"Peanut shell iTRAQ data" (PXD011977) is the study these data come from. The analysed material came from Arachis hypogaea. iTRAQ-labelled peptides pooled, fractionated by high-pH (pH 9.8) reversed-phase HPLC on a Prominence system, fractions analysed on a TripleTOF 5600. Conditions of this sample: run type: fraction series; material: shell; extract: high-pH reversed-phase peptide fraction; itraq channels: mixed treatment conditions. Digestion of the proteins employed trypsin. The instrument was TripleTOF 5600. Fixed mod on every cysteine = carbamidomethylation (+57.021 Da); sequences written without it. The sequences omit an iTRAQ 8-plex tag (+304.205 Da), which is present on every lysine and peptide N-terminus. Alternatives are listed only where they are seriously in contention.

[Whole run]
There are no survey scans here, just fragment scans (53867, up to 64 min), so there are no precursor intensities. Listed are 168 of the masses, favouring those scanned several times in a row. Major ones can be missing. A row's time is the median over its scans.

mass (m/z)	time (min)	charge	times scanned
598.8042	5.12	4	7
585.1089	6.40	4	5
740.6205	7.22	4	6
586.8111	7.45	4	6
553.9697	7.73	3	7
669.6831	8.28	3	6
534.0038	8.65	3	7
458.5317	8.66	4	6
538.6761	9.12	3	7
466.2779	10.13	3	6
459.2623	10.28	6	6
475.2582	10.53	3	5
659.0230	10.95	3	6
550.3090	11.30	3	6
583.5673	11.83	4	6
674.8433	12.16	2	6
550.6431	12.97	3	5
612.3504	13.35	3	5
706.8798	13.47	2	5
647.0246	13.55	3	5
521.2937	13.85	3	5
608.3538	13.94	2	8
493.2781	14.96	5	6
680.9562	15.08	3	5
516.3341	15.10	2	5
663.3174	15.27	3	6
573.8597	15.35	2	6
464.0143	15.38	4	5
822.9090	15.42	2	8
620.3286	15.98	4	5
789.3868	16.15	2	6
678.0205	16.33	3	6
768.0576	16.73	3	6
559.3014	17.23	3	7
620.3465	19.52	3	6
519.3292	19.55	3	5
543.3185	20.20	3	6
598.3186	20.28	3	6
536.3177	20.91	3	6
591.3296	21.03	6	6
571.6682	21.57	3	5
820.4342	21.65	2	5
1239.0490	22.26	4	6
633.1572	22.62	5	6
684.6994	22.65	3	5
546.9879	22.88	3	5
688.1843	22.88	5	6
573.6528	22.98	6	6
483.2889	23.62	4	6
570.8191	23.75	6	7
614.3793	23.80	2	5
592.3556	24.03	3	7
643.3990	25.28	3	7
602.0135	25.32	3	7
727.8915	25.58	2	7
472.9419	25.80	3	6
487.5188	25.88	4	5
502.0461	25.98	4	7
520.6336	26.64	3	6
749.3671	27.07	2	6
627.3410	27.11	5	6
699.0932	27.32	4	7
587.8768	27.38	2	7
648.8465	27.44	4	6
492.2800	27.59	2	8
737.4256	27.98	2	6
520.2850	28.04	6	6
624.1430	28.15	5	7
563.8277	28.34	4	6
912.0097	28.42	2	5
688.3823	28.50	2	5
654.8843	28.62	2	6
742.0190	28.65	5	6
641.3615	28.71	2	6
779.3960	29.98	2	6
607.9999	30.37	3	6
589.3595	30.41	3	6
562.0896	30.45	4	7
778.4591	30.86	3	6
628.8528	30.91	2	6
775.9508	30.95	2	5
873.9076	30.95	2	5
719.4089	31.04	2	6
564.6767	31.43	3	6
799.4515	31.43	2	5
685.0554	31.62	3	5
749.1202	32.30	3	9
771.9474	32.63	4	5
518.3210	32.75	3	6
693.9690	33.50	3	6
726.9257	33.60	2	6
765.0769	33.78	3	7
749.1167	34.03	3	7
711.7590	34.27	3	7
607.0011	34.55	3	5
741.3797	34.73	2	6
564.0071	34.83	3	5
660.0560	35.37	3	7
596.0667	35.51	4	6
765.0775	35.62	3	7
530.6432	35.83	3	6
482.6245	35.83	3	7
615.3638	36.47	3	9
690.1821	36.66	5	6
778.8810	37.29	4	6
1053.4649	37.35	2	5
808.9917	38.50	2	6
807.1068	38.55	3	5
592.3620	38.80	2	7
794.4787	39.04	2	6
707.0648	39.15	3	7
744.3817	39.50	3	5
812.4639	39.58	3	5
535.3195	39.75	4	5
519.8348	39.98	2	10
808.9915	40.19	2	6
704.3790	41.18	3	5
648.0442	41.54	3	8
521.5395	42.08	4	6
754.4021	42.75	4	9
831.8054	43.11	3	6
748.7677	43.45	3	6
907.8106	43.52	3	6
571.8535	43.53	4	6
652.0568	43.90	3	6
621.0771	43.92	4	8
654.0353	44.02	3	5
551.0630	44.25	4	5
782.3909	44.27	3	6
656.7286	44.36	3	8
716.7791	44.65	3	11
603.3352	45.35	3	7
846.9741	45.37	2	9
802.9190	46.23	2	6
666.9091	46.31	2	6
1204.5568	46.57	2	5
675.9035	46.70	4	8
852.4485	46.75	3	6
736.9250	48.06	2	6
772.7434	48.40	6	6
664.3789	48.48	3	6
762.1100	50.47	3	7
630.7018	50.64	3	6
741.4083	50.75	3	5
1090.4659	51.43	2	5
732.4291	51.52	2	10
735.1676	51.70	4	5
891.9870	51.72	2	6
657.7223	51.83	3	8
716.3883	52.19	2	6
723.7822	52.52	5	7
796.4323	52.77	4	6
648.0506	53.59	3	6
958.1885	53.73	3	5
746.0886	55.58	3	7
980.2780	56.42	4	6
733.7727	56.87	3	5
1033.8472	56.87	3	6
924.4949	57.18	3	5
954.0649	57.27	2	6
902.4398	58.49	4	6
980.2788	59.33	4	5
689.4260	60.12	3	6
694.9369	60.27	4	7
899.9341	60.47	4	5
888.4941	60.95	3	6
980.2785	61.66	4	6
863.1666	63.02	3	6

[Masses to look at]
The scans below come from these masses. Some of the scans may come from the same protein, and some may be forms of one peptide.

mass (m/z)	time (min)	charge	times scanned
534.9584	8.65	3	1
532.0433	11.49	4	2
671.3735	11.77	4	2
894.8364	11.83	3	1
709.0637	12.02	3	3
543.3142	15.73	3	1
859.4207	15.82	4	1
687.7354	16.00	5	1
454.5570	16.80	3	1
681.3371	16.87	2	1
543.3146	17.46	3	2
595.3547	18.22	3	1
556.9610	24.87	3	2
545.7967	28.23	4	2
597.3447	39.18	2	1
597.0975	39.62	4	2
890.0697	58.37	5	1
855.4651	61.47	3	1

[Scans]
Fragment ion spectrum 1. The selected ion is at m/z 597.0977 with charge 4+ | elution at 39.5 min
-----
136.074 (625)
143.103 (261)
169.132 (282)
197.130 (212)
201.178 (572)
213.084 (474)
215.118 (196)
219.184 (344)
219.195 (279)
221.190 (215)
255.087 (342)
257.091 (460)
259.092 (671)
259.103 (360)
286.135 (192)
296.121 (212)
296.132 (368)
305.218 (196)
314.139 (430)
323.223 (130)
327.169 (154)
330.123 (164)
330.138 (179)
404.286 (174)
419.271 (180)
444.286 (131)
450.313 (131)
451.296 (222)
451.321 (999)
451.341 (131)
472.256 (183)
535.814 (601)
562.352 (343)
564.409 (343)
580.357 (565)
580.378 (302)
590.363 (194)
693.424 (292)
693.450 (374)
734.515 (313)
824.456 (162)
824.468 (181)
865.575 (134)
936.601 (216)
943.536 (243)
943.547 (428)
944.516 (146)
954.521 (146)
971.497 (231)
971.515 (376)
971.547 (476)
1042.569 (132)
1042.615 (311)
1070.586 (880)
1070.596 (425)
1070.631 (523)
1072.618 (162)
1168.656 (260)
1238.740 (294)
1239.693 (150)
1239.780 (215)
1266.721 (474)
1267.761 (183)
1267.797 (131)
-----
Peak assignments:
mz,ion
451.321,y1
580.357,y2
693.450,y3
824.456,b4
971.515,b5
1070.596,b6
1266.721,b8
562.352,y2-18
954.521,y14-17^2
590.363,b2-18
580.378,a2
943.536,a5
Sequences that fit:
1) RFESFVPVPDTLLEK, very strong
Protein: Ubiquitin-like domain-containing protein (Ahy_A03g011105, A0A445DPL4)

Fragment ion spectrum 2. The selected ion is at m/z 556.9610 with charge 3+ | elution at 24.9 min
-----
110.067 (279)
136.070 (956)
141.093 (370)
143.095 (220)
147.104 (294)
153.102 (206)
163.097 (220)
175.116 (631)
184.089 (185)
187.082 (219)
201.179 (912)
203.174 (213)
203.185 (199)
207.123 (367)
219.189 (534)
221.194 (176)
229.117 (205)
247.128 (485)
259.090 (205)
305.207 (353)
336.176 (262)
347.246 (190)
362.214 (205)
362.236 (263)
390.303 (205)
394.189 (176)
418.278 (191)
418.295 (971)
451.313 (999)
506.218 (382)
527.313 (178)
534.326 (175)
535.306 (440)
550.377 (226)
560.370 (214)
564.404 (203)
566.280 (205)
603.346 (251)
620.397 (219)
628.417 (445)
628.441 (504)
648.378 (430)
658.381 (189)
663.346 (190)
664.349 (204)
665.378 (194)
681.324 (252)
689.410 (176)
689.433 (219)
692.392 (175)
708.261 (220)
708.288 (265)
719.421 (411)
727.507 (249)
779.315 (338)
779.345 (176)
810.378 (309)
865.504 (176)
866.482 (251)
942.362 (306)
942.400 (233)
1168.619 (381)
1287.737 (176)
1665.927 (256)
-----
Peak assignments:
mz,ion
175.116,y1
506.218,y4
708.261,y6
779.315,y7
942.362,y8
418.295,b1
628.441,b3
727.507,b4
390.303,a1
Sequences that fit:
1) LPLVYASDCGNR, very strong
Protein: Subtilisin-like protease SBT1.4 (Ahy_B09g095895, A0A444XH30)

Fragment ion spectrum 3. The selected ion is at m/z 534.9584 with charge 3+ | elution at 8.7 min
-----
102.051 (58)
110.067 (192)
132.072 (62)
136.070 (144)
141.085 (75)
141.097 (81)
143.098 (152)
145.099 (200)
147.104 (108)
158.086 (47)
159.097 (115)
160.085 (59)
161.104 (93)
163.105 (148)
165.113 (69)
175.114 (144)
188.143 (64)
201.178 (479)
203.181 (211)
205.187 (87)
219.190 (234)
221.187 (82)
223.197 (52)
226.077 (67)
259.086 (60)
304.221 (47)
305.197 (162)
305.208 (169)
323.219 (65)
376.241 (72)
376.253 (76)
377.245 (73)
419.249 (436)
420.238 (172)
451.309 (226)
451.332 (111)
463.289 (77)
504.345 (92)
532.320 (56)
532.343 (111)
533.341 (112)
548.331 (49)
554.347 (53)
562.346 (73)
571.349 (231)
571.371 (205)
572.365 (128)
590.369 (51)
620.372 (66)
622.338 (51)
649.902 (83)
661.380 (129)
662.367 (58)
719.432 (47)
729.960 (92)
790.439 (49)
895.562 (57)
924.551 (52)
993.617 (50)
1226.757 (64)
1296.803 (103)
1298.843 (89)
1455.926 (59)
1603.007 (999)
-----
Peak assignments:
mz,ion
571.349,y5
419.249,b1
532.343,b2
661.380,b3
790.439,b4
504.345,a2
Sequences that fit:
1) NLEENQPTVVR, weak
Protein: Spermidine hydroxycinnamoyl transferase (Ahy_B05g074902, A0A444Z027), if the peptide is right

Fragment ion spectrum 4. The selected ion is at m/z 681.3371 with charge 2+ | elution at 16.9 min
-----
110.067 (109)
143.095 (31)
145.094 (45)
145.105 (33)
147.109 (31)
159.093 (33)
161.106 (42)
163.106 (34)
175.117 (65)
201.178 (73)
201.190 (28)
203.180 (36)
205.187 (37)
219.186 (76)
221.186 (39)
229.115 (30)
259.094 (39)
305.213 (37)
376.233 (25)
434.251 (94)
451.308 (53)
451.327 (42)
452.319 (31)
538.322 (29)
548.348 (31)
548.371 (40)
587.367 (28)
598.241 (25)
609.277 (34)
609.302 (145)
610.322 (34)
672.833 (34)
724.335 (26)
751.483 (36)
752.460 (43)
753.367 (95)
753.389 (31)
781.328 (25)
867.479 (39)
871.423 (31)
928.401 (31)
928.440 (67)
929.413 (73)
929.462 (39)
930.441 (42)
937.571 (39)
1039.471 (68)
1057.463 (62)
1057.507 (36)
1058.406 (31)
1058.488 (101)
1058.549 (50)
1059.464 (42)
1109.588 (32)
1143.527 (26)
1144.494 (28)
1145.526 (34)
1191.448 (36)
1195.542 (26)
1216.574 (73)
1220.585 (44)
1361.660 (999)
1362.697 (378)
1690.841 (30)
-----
Peak assignments:
mz,ion
175.117,y1
609.302,y5
724.335,y6
928.401,y8
434.251,b1
753.367,b4
1058.488,b7
672.833,p-17^2
1361.660,p
305.213,whole tag
Sequences that fit:
1) EGFDFSAER, moderate
2) EMTSM[+15.9949]RMR, very weak
The fragments do not clearly separate these candidates.
Protein: NADP-dependent oxidoreductase domain-containing protein (Ahy_A02g005785, A0A445E809), if the peptide is right

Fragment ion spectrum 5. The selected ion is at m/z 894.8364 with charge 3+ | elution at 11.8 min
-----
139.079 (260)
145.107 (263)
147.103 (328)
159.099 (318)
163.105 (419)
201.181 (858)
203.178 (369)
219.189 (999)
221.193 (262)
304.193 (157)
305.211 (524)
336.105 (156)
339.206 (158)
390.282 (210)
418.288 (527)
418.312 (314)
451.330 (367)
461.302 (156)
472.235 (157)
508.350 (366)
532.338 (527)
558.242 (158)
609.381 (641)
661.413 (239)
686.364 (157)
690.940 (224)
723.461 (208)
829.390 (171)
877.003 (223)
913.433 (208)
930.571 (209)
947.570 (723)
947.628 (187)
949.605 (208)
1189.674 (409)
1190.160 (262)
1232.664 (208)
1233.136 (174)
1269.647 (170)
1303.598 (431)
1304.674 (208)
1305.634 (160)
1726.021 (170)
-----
Peak assignments:
mz,ion
508.350,y2
609.381,y3
947.570,y6
877.003,y10^2
532.338,b2
1303.598,b9
930.571,y6-17
305.211,whole tag
Sequences that fit:
1) INEGPDEEDKPQITGK, strong
Protein: Enhancer of mRNA-decapping protein 4 WD40 repeat region domain-containing protein (Ahy_B04g069650, A0A444ZD55)

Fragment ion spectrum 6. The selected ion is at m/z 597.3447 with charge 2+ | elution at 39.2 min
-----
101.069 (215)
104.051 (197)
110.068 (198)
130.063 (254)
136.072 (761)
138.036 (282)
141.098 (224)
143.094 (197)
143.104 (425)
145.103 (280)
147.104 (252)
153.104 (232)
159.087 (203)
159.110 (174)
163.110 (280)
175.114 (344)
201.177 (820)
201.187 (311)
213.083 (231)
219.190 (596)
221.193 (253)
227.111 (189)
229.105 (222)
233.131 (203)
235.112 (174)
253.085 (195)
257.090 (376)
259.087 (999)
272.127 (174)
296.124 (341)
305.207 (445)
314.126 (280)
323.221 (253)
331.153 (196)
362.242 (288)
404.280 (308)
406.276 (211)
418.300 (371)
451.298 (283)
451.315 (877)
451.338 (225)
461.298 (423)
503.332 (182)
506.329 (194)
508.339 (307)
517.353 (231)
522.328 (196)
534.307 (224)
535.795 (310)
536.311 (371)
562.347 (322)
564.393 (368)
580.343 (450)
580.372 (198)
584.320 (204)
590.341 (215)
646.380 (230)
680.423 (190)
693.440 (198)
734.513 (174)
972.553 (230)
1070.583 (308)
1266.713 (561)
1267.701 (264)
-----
Peak assignments: -
Sequences that fit: no peptide assigned

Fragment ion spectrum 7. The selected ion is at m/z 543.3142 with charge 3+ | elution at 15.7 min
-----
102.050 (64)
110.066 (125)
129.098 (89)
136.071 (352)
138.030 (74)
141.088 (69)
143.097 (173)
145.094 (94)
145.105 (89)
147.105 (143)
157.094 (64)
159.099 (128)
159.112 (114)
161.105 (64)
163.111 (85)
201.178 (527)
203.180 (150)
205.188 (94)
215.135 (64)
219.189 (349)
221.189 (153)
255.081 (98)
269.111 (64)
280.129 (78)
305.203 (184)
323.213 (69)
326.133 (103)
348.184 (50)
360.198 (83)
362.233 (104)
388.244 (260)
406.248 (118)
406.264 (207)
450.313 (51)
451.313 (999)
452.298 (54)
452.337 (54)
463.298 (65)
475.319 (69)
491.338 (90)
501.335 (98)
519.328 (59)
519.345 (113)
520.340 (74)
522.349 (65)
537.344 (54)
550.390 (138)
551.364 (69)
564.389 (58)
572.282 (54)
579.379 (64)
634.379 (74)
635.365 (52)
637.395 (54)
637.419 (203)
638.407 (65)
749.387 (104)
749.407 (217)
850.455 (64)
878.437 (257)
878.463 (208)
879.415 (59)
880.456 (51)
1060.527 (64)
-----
Peak assignments:
mz,ion
451.313,y1
550.390,y2
637.419,y3
406.264,b1
519.345,b2
634.379,b3
749.407,b4
878.437,b5
501.335,b2-18
1060.527,b7-18
Sequences that fit:
1) TLN[+0.9840]DELSVK, very strong
Protein: tRNA-binding domain-containing protein (Ahy_A10g048788, A0A445B5W2)

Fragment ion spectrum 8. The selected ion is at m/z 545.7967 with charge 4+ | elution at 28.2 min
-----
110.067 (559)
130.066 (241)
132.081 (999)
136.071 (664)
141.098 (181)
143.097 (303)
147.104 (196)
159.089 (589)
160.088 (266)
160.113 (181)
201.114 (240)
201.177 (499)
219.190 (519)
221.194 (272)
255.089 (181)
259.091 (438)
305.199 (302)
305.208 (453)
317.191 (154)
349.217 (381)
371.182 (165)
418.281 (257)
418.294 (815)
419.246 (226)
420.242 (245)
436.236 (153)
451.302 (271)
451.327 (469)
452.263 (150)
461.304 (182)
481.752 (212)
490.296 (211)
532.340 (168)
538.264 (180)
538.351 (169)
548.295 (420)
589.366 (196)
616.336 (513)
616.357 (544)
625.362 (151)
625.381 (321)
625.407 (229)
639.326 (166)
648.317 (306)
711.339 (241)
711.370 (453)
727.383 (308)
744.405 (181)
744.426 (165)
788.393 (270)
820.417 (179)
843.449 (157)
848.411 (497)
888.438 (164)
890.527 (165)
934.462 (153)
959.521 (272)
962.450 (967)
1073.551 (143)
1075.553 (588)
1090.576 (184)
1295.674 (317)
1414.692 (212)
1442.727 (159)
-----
Peak assignments:
mz,ion
451.327,y1
538.351,y2
625.381,y3
548.295,b2
711.370,b3
848.411,b4
962.450,b5
1075.553,b6
648.317,b8^2
1442.727,b9
639.326,b8-18^2
Sequences that fit:
1) NEYHNLYGFISSK, very strong
Protein: FACT complex subunit SSRP1 (Ahy_B10g105445, A0A444X808)

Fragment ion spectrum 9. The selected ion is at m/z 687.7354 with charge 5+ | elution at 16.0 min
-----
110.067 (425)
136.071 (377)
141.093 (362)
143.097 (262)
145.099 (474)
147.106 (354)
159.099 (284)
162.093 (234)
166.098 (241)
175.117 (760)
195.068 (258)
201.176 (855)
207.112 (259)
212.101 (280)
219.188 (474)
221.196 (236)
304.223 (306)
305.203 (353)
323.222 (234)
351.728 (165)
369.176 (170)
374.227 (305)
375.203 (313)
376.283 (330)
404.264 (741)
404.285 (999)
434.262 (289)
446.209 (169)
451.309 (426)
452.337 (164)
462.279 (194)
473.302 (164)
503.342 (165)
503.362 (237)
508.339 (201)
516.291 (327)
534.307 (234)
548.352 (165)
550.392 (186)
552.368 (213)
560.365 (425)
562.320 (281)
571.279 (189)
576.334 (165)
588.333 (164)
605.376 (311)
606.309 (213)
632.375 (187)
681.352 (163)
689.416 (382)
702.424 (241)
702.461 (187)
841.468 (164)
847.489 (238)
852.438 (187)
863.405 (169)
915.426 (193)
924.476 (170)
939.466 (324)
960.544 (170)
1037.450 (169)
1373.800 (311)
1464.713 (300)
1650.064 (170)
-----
Peak assignments:
mz,ion
175.117,y1
375.203,y3
852.438,y7
939.466,y8
863.405,y21^3
404.285,b1
503.342,b2
560.365,b3
689.416,b4
847.489,b6
571.279,y5-17
1037.450,y9-17
1464.713,y12-17
376.283,a1
Sequences that fit:
1) VVGETGLNQENTEYDRDRDSYTNVAER, strong
Protein: Enhancer of mRNA-decapping protein 4 WD40 repeat region domain-containing protein (Ahy_B04g069650, A0A444ZD55)

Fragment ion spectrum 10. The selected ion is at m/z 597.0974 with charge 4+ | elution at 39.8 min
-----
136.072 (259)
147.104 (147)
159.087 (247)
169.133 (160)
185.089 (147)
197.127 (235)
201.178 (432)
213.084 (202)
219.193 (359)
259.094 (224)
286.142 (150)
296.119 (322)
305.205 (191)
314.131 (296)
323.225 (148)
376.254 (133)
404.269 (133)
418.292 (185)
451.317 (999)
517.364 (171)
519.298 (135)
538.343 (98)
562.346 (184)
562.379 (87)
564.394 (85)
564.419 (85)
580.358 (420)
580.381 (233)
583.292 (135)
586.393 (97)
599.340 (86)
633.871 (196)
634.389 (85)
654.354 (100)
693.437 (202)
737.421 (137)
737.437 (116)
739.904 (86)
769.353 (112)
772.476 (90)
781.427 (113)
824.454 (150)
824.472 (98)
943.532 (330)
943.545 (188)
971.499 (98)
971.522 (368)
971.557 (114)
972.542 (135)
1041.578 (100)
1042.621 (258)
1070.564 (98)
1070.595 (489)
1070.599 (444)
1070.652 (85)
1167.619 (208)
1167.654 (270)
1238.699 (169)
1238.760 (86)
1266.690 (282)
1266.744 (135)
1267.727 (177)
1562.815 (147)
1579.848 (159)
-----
Same precursor as scan 1 and at about the same time. Shared peaks include that scan's b4, b5, b6, y1, y2 and y3.
Peak assignments:
mz,ion
451.317,y1
580.358,y2
693.437,y3
737.421,b3
824.454,b4
971.522,b5
1070.595,b6
1167.654,b7
1266.690,b8
633.871,b8^2
739.904,b10^2
1579.848,b11
562.346,y2-18
1562.815,b11-17
781.427,b11-18^2
580.381,a2
943.532,a5
314.131,internal PDT
Sequences that fit:
1) RFESFVPVPDTLLEK, very strong
Protein: Ubiquitin-like domain-containing protein (Ahy_A03g011105, A0A445DPL4)

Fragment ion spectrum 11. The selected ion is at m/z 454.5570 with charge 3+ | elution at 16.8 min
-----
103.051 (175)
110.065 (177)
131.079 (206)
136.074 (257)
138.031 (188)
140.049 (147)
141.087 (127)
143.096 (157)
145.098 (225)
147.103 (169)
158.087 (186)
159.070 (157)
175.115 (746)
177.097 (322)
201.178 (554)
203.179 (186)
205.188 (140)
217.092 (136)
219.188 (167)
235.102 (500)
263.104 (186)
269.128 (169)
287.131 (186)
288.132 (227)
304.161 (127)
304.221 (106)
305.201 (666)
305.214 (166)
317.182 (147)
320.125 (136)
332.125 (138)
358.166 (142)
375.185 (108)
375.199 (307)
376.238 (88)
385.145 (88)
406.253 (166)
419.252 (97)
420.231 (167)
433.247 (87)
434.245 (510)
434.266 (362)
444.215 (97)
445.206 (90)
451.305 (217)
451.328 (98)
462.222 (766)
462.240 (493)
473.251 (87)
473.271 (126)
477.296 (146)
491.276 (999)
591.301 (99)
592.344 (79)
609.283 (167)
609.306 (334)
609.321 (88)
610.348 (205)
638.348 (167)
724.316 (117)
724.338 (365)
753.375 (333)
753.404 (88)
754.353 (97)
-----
Peak assignments:
mz,ion
175.115,y1
304.161,y2
375.199,y3
462.222,y4
609.306,y5
724.316,y6
491.276,b2
638.348,b3
753.375,b4
287.131,y2-17
358.166,y3-17
444.215,y4-18
445.206,y4-17
473.271,b2-18
406.253,a1
610.348,a3
320.125,internal GFD
305.214,whole tag
Sequences that fit:
1) EGFDFSAER, very strong
Protein: NADP-dependent oxidoreductase domain-containing protein (Ahy_A02g005785, A0A445E809)

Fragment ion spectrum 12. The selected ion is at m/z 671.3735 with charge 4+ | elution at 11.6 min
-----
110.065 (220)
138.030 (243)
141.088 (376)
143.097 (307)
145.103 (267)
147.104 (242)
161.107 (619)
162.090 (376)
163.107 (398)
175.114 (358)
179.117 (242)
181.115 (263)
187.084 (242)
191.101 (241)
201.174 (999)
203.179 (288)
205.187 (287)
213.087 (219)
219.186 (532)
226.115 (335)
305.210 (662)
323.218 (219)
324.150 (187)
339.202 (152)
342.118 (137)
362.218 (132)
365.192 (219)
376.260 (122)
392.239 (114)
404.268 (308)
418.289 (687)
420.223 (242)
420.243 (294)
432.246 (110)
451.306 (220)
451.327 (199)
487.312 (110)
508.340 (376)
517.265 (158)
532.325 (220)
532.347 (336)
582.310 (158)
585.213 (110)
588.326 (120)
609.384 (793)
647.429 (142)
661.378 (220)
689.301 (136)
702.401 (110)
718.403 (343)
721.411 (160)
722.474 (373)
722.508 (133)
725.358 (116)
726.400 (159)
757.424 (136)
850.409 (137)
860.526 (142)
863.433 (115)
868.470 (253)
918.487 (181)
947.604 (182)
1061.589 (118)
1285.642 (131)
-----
Same neutral mass as scan 5, in a different charge state and at about the same time. Shared peaks include that scan's b2, y2 and y3.
Peak assignments:
mz,ion
508.340,y2
609.384,y3
722.474,y4
418.289,b1
532.347,b2
661.378,b3
718.403,b4
305.210,whole tag
Sequences that fit:
1) INEGPDEEDKPQITGK, strong
Protein: Enhancer of mRNA-decapping protein 4 WD40 repeat region domain-containing protein (Ahy_B04g069650, A0A444ZD55)

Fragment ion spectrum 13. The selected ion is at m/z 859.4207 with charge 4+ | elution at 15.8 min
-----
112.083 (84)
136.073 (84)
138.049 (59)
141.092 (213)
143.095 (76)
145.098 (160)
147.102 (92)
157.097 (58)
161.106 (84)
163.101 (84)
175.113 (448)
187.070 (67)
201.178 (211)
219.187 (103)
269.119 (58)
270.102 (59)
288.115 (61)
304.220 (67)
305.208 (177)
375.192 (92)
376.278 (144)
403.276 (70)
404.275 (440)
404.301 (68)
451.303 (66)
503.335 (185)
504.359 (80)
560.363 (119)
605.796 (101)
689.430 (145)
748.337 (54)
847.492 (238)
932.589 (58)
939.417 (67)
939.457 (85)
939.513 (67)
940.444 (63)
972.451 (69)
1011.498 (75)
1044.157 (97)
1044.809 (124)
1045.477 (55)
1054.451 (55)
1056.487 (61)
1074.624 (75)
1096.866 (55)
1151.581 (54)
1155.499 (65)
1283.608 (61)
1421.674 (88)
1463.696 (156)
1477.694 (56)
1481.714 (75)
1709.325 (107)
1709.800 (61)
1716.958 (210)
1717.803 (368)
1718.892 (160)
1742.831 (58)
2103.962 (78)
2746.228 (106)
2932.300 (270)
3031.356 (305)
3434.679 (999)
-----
The same neutral mass as scan 9, at another charge and at about the same time. Recurring here: that scan's b1, b3, b6, y3 and y8.
Peak assignments:
mz,ion
375.192,y3
939.457,y8
605.796,y10^2
1481.714,y12
2103.962,y17
2746.228,y23
2932.300,y25
3031.356,y26
404.275,b1
560.363,b3
847.492,b6
1074.624,b8
1463.696,y12-18
1283.608,b20-17^2
136.073,imm. Y
Sequences that fit:
1) VVGETGLNQENTEYDRDRDSYTNVAER, strong
Protein: Enhancer of mRNA-decapping protein 4 WD40 repeat region domain-containing protein (Ahy_B04g069650, A0A444ZD55)

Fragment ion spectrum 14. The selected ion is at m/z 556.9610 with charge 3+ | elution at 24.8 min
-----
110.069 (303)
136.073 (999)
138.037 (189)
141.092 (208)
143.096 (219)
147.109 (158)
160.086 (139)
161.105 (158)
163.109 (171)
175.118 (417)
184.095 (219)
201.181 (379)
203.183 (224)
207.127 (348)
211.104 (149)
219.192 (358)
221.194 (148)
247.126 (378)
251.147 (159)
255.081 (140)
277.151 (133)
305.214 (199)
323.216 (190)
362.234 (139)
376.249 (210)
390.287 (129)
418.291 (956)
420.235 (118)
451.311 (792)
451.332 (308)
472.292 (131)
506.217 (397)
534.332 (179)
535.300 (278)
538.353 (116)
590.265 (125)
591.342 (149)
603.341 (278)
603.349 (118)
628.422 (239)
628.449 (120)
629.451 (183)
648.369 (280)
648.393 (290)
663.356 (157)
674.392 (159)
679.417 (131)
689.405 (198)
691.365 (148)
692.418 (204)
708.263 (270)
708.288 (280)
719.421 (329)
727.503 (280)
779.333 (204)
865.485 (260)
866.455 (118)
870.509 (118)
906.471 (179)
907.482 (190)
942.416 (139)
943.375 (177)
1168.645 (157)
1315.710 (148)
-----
The same precursor as scan 2 and at about the same time. Recurring here: scan 2's b1, b4, y1, y4 and y6.
Peak assignments:
mz,ion
175.118,y1
506.217,y4
708.263,y6
418.291,b1
628.422,b3
727.503,b4
136.073,imm. Y
Sequences that fit:
1) LPLVYASDCGNR, very strong
Protein: Subtilisin-like protease SBT1.4 (Ahy_B09g095895, A0A444XH30)

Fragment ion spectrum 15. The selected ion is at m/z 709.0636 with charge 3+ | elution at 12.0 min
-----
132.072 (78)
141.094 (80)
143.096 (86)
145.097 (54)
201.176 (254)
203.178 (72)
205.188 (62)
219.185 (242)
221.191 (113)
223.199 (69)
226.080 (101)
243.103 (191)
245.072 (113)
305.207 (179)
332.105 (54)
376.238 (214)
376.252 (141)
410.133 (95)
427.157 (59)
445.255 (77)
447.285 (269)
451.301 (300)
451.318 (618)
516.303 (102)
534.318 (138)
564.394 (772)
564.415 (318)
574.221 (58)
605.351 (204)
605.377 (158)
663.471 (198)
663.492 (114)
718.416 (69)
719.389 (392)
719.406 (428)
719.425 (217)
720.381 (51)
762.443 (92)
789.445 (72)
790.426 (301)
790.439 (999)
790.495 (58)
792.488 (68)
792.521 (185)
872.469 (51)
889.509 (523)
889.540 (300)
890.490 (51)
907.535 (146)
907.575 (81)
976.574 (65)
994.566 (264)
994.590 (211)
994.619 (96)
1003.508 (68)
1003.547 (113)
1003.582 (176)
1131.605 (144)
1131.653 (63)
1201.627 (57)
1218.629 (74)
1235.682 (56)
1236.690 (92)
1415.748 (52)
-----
Peak assignments:
mz,ion
451.318,y1
564.394,y2
663.471,y3
792.521,y4
907.535,y5
994.566,y6
1236.690,y8
376.252,b1
447.285,b2
534.318,b3
605.351,b4
719.406,b5
790.439,b6
889.509,b7
1003.547,b8
1131.605,b9
1218.629,b10
889.540,y5-18
976.574,y6-18
516.303,b3-18
872.469,b7-17
1201.627,b10-17
762.443,a6
Sequences that fit:
1) AASANAVNQSDEVLK, very strong
Protein: tRNA-binding domain-containing protein (Ahy_A10g048788, A0A445B5W2)

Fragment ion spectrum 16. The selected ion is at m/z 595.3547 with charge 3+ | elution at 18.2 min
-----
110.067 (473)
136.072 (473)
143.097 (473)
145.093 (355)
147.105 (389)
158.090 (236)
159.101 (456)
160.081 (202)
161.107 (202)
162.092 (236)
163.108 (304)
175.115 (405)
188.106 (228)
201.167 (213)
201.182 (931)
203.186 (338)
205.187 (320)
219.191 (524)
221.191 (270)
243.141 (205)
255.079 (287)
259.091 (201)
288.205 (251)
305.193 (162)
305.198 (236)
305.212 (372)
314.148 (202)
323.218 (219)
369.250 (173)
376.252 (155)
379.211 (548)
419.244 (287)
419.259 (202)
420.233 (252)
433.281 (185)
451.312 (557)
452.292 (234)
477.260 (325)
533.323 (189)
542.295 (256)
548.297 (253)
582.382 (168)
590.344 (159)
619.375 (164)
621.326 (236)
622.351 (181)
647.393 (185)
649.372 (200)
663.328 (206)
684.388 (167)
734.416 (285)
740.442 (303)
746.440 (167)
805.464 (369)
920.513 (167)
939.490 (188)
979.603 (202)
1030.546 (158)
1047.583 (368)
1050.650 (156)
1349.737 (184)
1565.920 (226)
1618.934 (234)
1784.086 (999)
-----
Peak assignments:
mz,ion
175.115,y1
379.211,y3
621.326,y5
734.416,y6
805.464,y7
433.281,b2^2
979.603,b3
1050.650,b4
582.382,b5^2
158.090,y1-17
1030.546,y9-17
305.212,whole tag
Sequences that fit:
1) KQNALLEFGR, very strong
Protein: Cysteine proteinase inhibitor (Ahy_A08g040602, A0A445C0E0)

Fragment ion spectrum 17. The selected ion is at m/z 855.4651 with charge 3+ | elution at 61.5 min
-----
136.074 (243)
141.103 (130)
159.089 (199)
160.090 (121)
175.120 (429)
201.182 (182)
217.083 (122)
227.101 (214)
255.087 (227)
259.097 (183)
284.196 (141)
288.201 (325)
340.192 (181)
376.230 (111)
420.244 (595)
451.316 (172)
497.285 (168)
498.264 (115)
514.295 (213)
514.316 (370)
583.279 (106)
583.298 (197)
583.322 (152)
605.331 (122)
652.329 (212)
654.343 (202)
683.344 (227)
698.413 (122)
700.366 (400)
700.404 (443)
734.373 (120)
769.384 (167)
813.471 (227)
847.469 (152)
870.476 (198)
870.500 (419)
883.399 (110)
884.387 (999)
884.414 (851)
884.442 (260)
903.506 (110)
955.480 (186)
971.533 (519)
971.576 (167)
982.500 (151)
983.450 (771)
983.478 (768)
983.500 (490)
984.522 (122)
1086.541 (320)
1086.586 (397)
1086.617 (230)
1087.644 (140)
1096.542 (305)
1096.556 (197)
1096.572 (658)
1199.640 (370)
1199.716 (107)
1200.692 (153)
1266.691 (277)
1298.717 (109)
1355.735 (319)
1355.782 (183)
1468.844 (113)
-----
Peak assignments:
mz,ion
175.120,y1
288.201,y2
514.295,y4
700.366,y5
813.471,y6
870.476,y7
971.533,y8
1086.541,y9
1199.640,y10
1298.717,y11
1355.735,y12
1468.844,y13
420.244,b1
583.298,b2
654.343,b3
884.387,b5
983.450,b6
1096.542,b7
683.344,y5-17
217.083,internal DT
227.101,internal PE
284.196,internal IIG
136.074,imm. Y
159.089,imm. W
Sequences that fit:
1) DYADDVIIGVLDTGIWPELR, very strong
Protein: Subtilisin-like protease SBT1.4 (Ahy_B09g095895, A0A444XH30)

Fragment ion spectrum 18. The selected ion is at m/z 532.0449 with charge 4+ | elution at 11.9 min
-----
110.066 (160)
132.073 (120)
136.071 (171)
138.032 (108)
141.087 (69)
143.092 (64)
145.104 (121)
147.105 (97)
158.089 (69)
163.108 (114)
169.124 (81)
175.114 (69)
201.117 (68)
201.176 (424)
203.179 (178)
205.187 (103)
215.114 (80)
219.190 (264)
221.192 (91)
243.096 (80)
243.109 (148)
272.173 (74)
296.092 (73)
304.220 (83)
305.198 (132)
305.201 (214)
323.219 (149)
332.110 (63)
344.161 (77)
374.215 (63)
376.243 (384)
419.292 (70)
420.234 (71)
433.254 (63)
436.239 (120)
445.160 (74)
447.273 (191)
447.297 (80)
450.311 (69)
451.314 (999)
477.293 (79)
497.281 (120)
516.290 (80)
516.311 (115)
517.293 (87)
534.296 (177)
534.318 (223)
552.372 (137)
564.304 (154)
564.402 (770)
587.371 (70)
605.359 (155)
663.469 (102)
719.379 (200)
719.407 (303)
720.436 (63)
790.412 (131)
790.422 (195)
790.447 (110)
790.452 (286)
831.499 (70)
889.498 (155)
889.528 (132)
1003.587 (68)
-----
Same neutral mass as scan 15, at another charge and at about the same time. The peaks in common include scan 15's b3, b4, b5, b6, b7, y1, y2 and y3.
Peak assignments:
mz,ion
451.314,y1
564.402,y2
663.469,y3
376.243,b1
534.318,b3
605.359,b4
719.407,b5
790.447,b6
889.498,b7
889.528,y5-18
516.311,b3-18
419.292,a2
332.110,internal SDE
Sequences that fit:
1) AASANAVNQSDEVLK, very strong
Protein: tRNA-binding domain-containing protein (Ahy_A10g048788, A0A445B5W2)

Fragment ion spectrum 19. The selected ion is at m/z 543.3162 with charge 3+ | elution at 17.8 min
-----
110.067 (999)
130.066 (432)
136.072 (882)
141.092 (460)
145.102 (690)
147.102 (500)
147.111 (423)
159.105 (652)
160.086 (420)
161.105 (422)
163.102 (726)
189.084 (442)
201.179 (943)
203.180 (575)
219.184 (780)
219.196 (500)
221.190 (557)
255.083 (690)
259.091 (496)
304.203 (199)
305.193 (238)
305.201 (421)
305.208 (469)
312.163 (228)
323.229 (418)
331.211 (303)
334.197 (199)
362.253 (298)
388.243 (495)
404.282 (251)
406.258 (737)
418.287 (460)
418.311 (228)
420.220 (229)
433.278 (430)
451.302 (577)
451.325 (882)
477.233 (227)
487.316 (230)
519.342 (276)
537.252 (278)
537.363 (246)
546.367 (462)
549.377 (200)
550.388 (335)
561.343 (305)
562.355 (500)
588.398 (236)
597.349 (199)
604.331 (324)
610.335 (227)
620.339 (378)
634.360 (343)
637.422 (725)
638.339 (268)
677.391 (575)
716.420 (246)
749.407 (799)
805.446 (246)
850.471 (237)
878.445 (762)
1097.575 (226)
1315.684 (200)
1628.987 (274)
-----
Same precursor as scan 7, but 2 min later. Shared peaks include that scan's b1, b2, b4, b5, y1, y2 and y3.
Peak assignments:
mz,ion
451.325,y1
550.388,y2
637.422,y3
406.258,b1
519.342,b2
634.360,b3
749.407,b4
878.445,b5
Sequences that fit:
1) TLN[+0.9840]DELSVK, strong
Protein: tRNA-binding domain-containing protein (Ahy_A10g048788, A0A445B5W2)

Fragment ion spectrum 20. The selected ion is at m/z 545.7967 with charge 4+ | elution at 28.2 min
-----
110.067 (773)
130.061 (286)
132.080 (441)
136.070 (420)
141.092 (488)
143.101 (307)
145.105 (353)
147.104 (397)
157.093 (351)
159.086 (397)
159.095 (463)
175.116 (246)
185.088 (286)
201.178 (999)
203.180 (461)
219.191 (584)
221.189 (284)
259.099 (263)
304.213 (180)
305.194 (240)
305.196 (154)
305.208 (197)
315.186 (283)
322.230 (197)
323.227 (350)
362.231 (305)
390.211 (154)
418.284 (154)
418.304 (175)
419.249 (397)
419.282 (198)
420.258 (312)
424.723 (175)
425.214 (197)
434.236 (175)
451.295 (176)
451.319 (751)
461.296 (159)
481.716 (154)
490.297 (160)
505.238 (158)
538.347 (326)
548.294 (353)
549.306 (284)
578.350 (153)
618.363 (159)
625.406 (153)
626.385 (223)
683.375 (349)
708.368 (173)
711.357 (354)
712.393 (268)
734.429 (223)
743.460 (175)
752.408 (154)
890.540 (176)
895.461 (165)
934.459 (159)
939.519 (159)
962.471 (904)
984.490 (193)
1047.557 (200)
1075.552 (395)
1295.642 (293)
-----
The same precursor as scan 8 and at about the same time. Recurring here: scan 8's b2, b3, b5, b6, y1 and y2.
Peak assignments:
mz,ion
451.319,y1
538.347,y2
419.249,b1
548.294,b2
711.357,b3
962.471,b5
1075.552,b6
1295.642,b8
683.375,a3
1047.557,a6
Sequences that fit:
1) NEYHNLYGFISSK, strong
Protein: FACT complex subunit SSRP1 (Ahy_B10g105445, A0A444X808)

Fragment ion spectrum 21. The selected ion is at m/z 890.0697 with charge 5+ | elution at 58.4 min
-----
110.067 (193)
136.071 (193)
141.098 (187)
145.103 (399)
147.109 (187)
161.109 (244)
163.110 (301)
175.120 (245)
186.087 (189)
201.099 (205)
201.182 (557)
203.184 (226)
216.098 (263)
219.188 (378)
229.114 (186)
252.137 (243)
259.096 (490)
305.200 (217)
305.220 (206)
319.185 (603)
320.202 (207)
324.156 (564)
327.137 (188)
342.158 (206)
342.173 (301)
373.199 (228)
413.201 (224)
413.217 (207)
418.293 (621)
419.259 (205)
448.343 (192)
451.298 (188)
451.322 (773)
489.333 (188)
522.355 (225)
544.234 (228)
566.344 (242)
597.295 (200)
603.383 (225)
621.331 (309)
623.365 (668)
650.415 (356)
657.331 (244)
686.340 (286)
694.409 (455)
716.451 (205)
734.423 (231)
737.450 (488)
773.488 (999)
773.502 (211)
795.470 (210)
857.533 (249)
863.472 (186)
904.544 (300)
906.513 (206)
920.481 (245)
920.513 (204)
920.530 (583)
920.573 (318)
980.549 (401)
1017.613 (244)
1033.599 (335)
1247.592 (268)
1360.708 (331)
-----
Peak assignments:
mz,ion
451.322,y1
566.344,y2
623.365,y3
694.409,y4
980.549,y7
418.293,b1
489.333,b2
603.383,b4
716.451,b5
773.488,b6
920.513,b7
1033.599,b8
186.087,internal AGG
Sequences that fit:
1) LAGGLGM[+15.9949]ILANTEEN[+0.9840]GEELLADAHLLPATMVGQTAGDK, weak
2) LAGGLGM[+15.9949]ILANTEENGEELLADAHLLPATMVGQTAGDK via the M+1 peak, very weak
3) LAGGLGM[+15.9949]ILANTEENGEELLADAHLIPATMVGQTAGDK via the M+1 peak, very weak
4) LAGGLGM[+15.9949]ILAN[+0.9840]TEENGEELLADAHLLPATMVGQTAGDK, very weak
Protein: Subtilisin-like protease SBT1.4 (Ahy_B09g095895, A0A444XH30)

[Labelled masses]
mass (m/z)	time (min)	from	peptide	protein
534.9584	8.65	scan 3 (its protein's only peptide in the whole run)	NLEENQPTVVR (only a guess)	Spermidine hydroxycinnamoyl transferase (A0A444Z027), if the peptide is right (rests on one peptide)
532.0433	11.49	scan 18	AASANAVNQSDEVLK	tRNA-binding domain-containing protein (A0A445B5W2)
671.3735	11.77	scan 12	INEGPDEEDKPQITGK	Enhancer of mRNA-decapping protein 4 WD40 repeat region domain-containing protein (A0A444ZD55)
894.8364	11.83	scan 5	INEGPDEEDKPQITGK	Enhancer of mRNA-decapping protein 4 WD40 repeat region domain-containing protein (A0A444ZD55)
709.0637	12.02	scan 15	AASANAVNQSDEVLK	tRNA-binding domain-containing protein (A0A445B5W2)
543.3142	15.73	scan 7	TLN[+0.9840]DELSVK	tRNA-binding domain-containing protein (A0A445B5W2)
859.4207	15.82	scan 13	VVGETGLNQENTEYDRDRDSYTNVAER	Enhancer of mRNA-decapping protein 4 WD40 repeat region domain-containing protein (A0A444ZD55)
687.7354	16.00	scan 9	VVGETGLNQENTEYDRDRDSYTNVAER	Enhancer of mRNA-decapping protein 4 WD40 repeat region domain-containing protein (A0A444ZD55)
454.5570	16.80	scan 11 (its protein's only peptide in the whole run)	EGFDFSAER	NADP-dependent oxidoreductase domain-containing protein (A0A445E809) (rests on one peptide)
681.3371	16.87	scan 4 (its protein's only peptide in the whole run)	EGFDFSAER (uncertain)	NADP-dependent oxidoreductase domain-containing protein (A0A445E809), if the peptide is right (rests on one peptide)
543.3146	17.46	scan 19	TLN[+0.9840]DELSVK	tRNA-binding domain-containing protein (A0A445B5W2)
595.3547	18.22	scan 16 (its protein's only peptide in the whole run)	KQNALLEFGR	Cysteine proteinase inhibitor (A0A445C0E0) (rests on one peptide)
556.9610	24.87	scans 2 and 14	LPLVYASDCGNR	Subtilisin-like protease SBT1.4 (A0A444XH30)
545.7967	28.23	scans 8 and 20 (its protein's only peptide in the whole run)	NEYHNLYGFISSK	FACT complex subunit SSRP1 (A0A444X808) (rests on one peptide)
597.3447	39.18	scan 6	not assigned	-
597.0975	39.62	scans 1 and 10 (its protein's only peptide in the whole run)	RFESFVPVPDTLLEK	Ubiquitin-like domain-containing protein (A0A445DPL4) (rests on one peptide)
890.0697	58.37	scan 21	LAGGLGM[+15.9949]ILANTEEN[+0.9840]GEELLADAHLLPATMVGQTAGDK (I or L uncertain)	Subtilisin-like protease SBT1.4 (A0A444XH30)
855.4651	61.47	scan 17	DYADDVIIGVLDTGIWPELR	Subtilisin-like protease SBT1.4 (A0A444XH30)

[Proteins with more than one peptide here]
- Scans 2, 14, 17 and 21: 3 peptides of Subtilisin-like protease SBT1.4 (Ahy_B09g095895, A0A444XH30). These scans cover residues 138-157, 382-393 and 428-465 of its 783 residues.
- Scans 5, 9, 12 and 13: 2 peptides of Enhancer of mRNA-decapping protein 4 WD40 repeat region domain-containing protein (Ahy_B04g069650, A0A444ZD55). These scans cover residues 361-376 and 919-945 of its 1487 residues.
- Scans 7, 15, 18 and 19: 2 peptides of tRNA-binding domain-containing protein (Ahy_A10g048788, A0A445B5W2). These scans cover residues 44-58 and 79-87 of its 401 residues.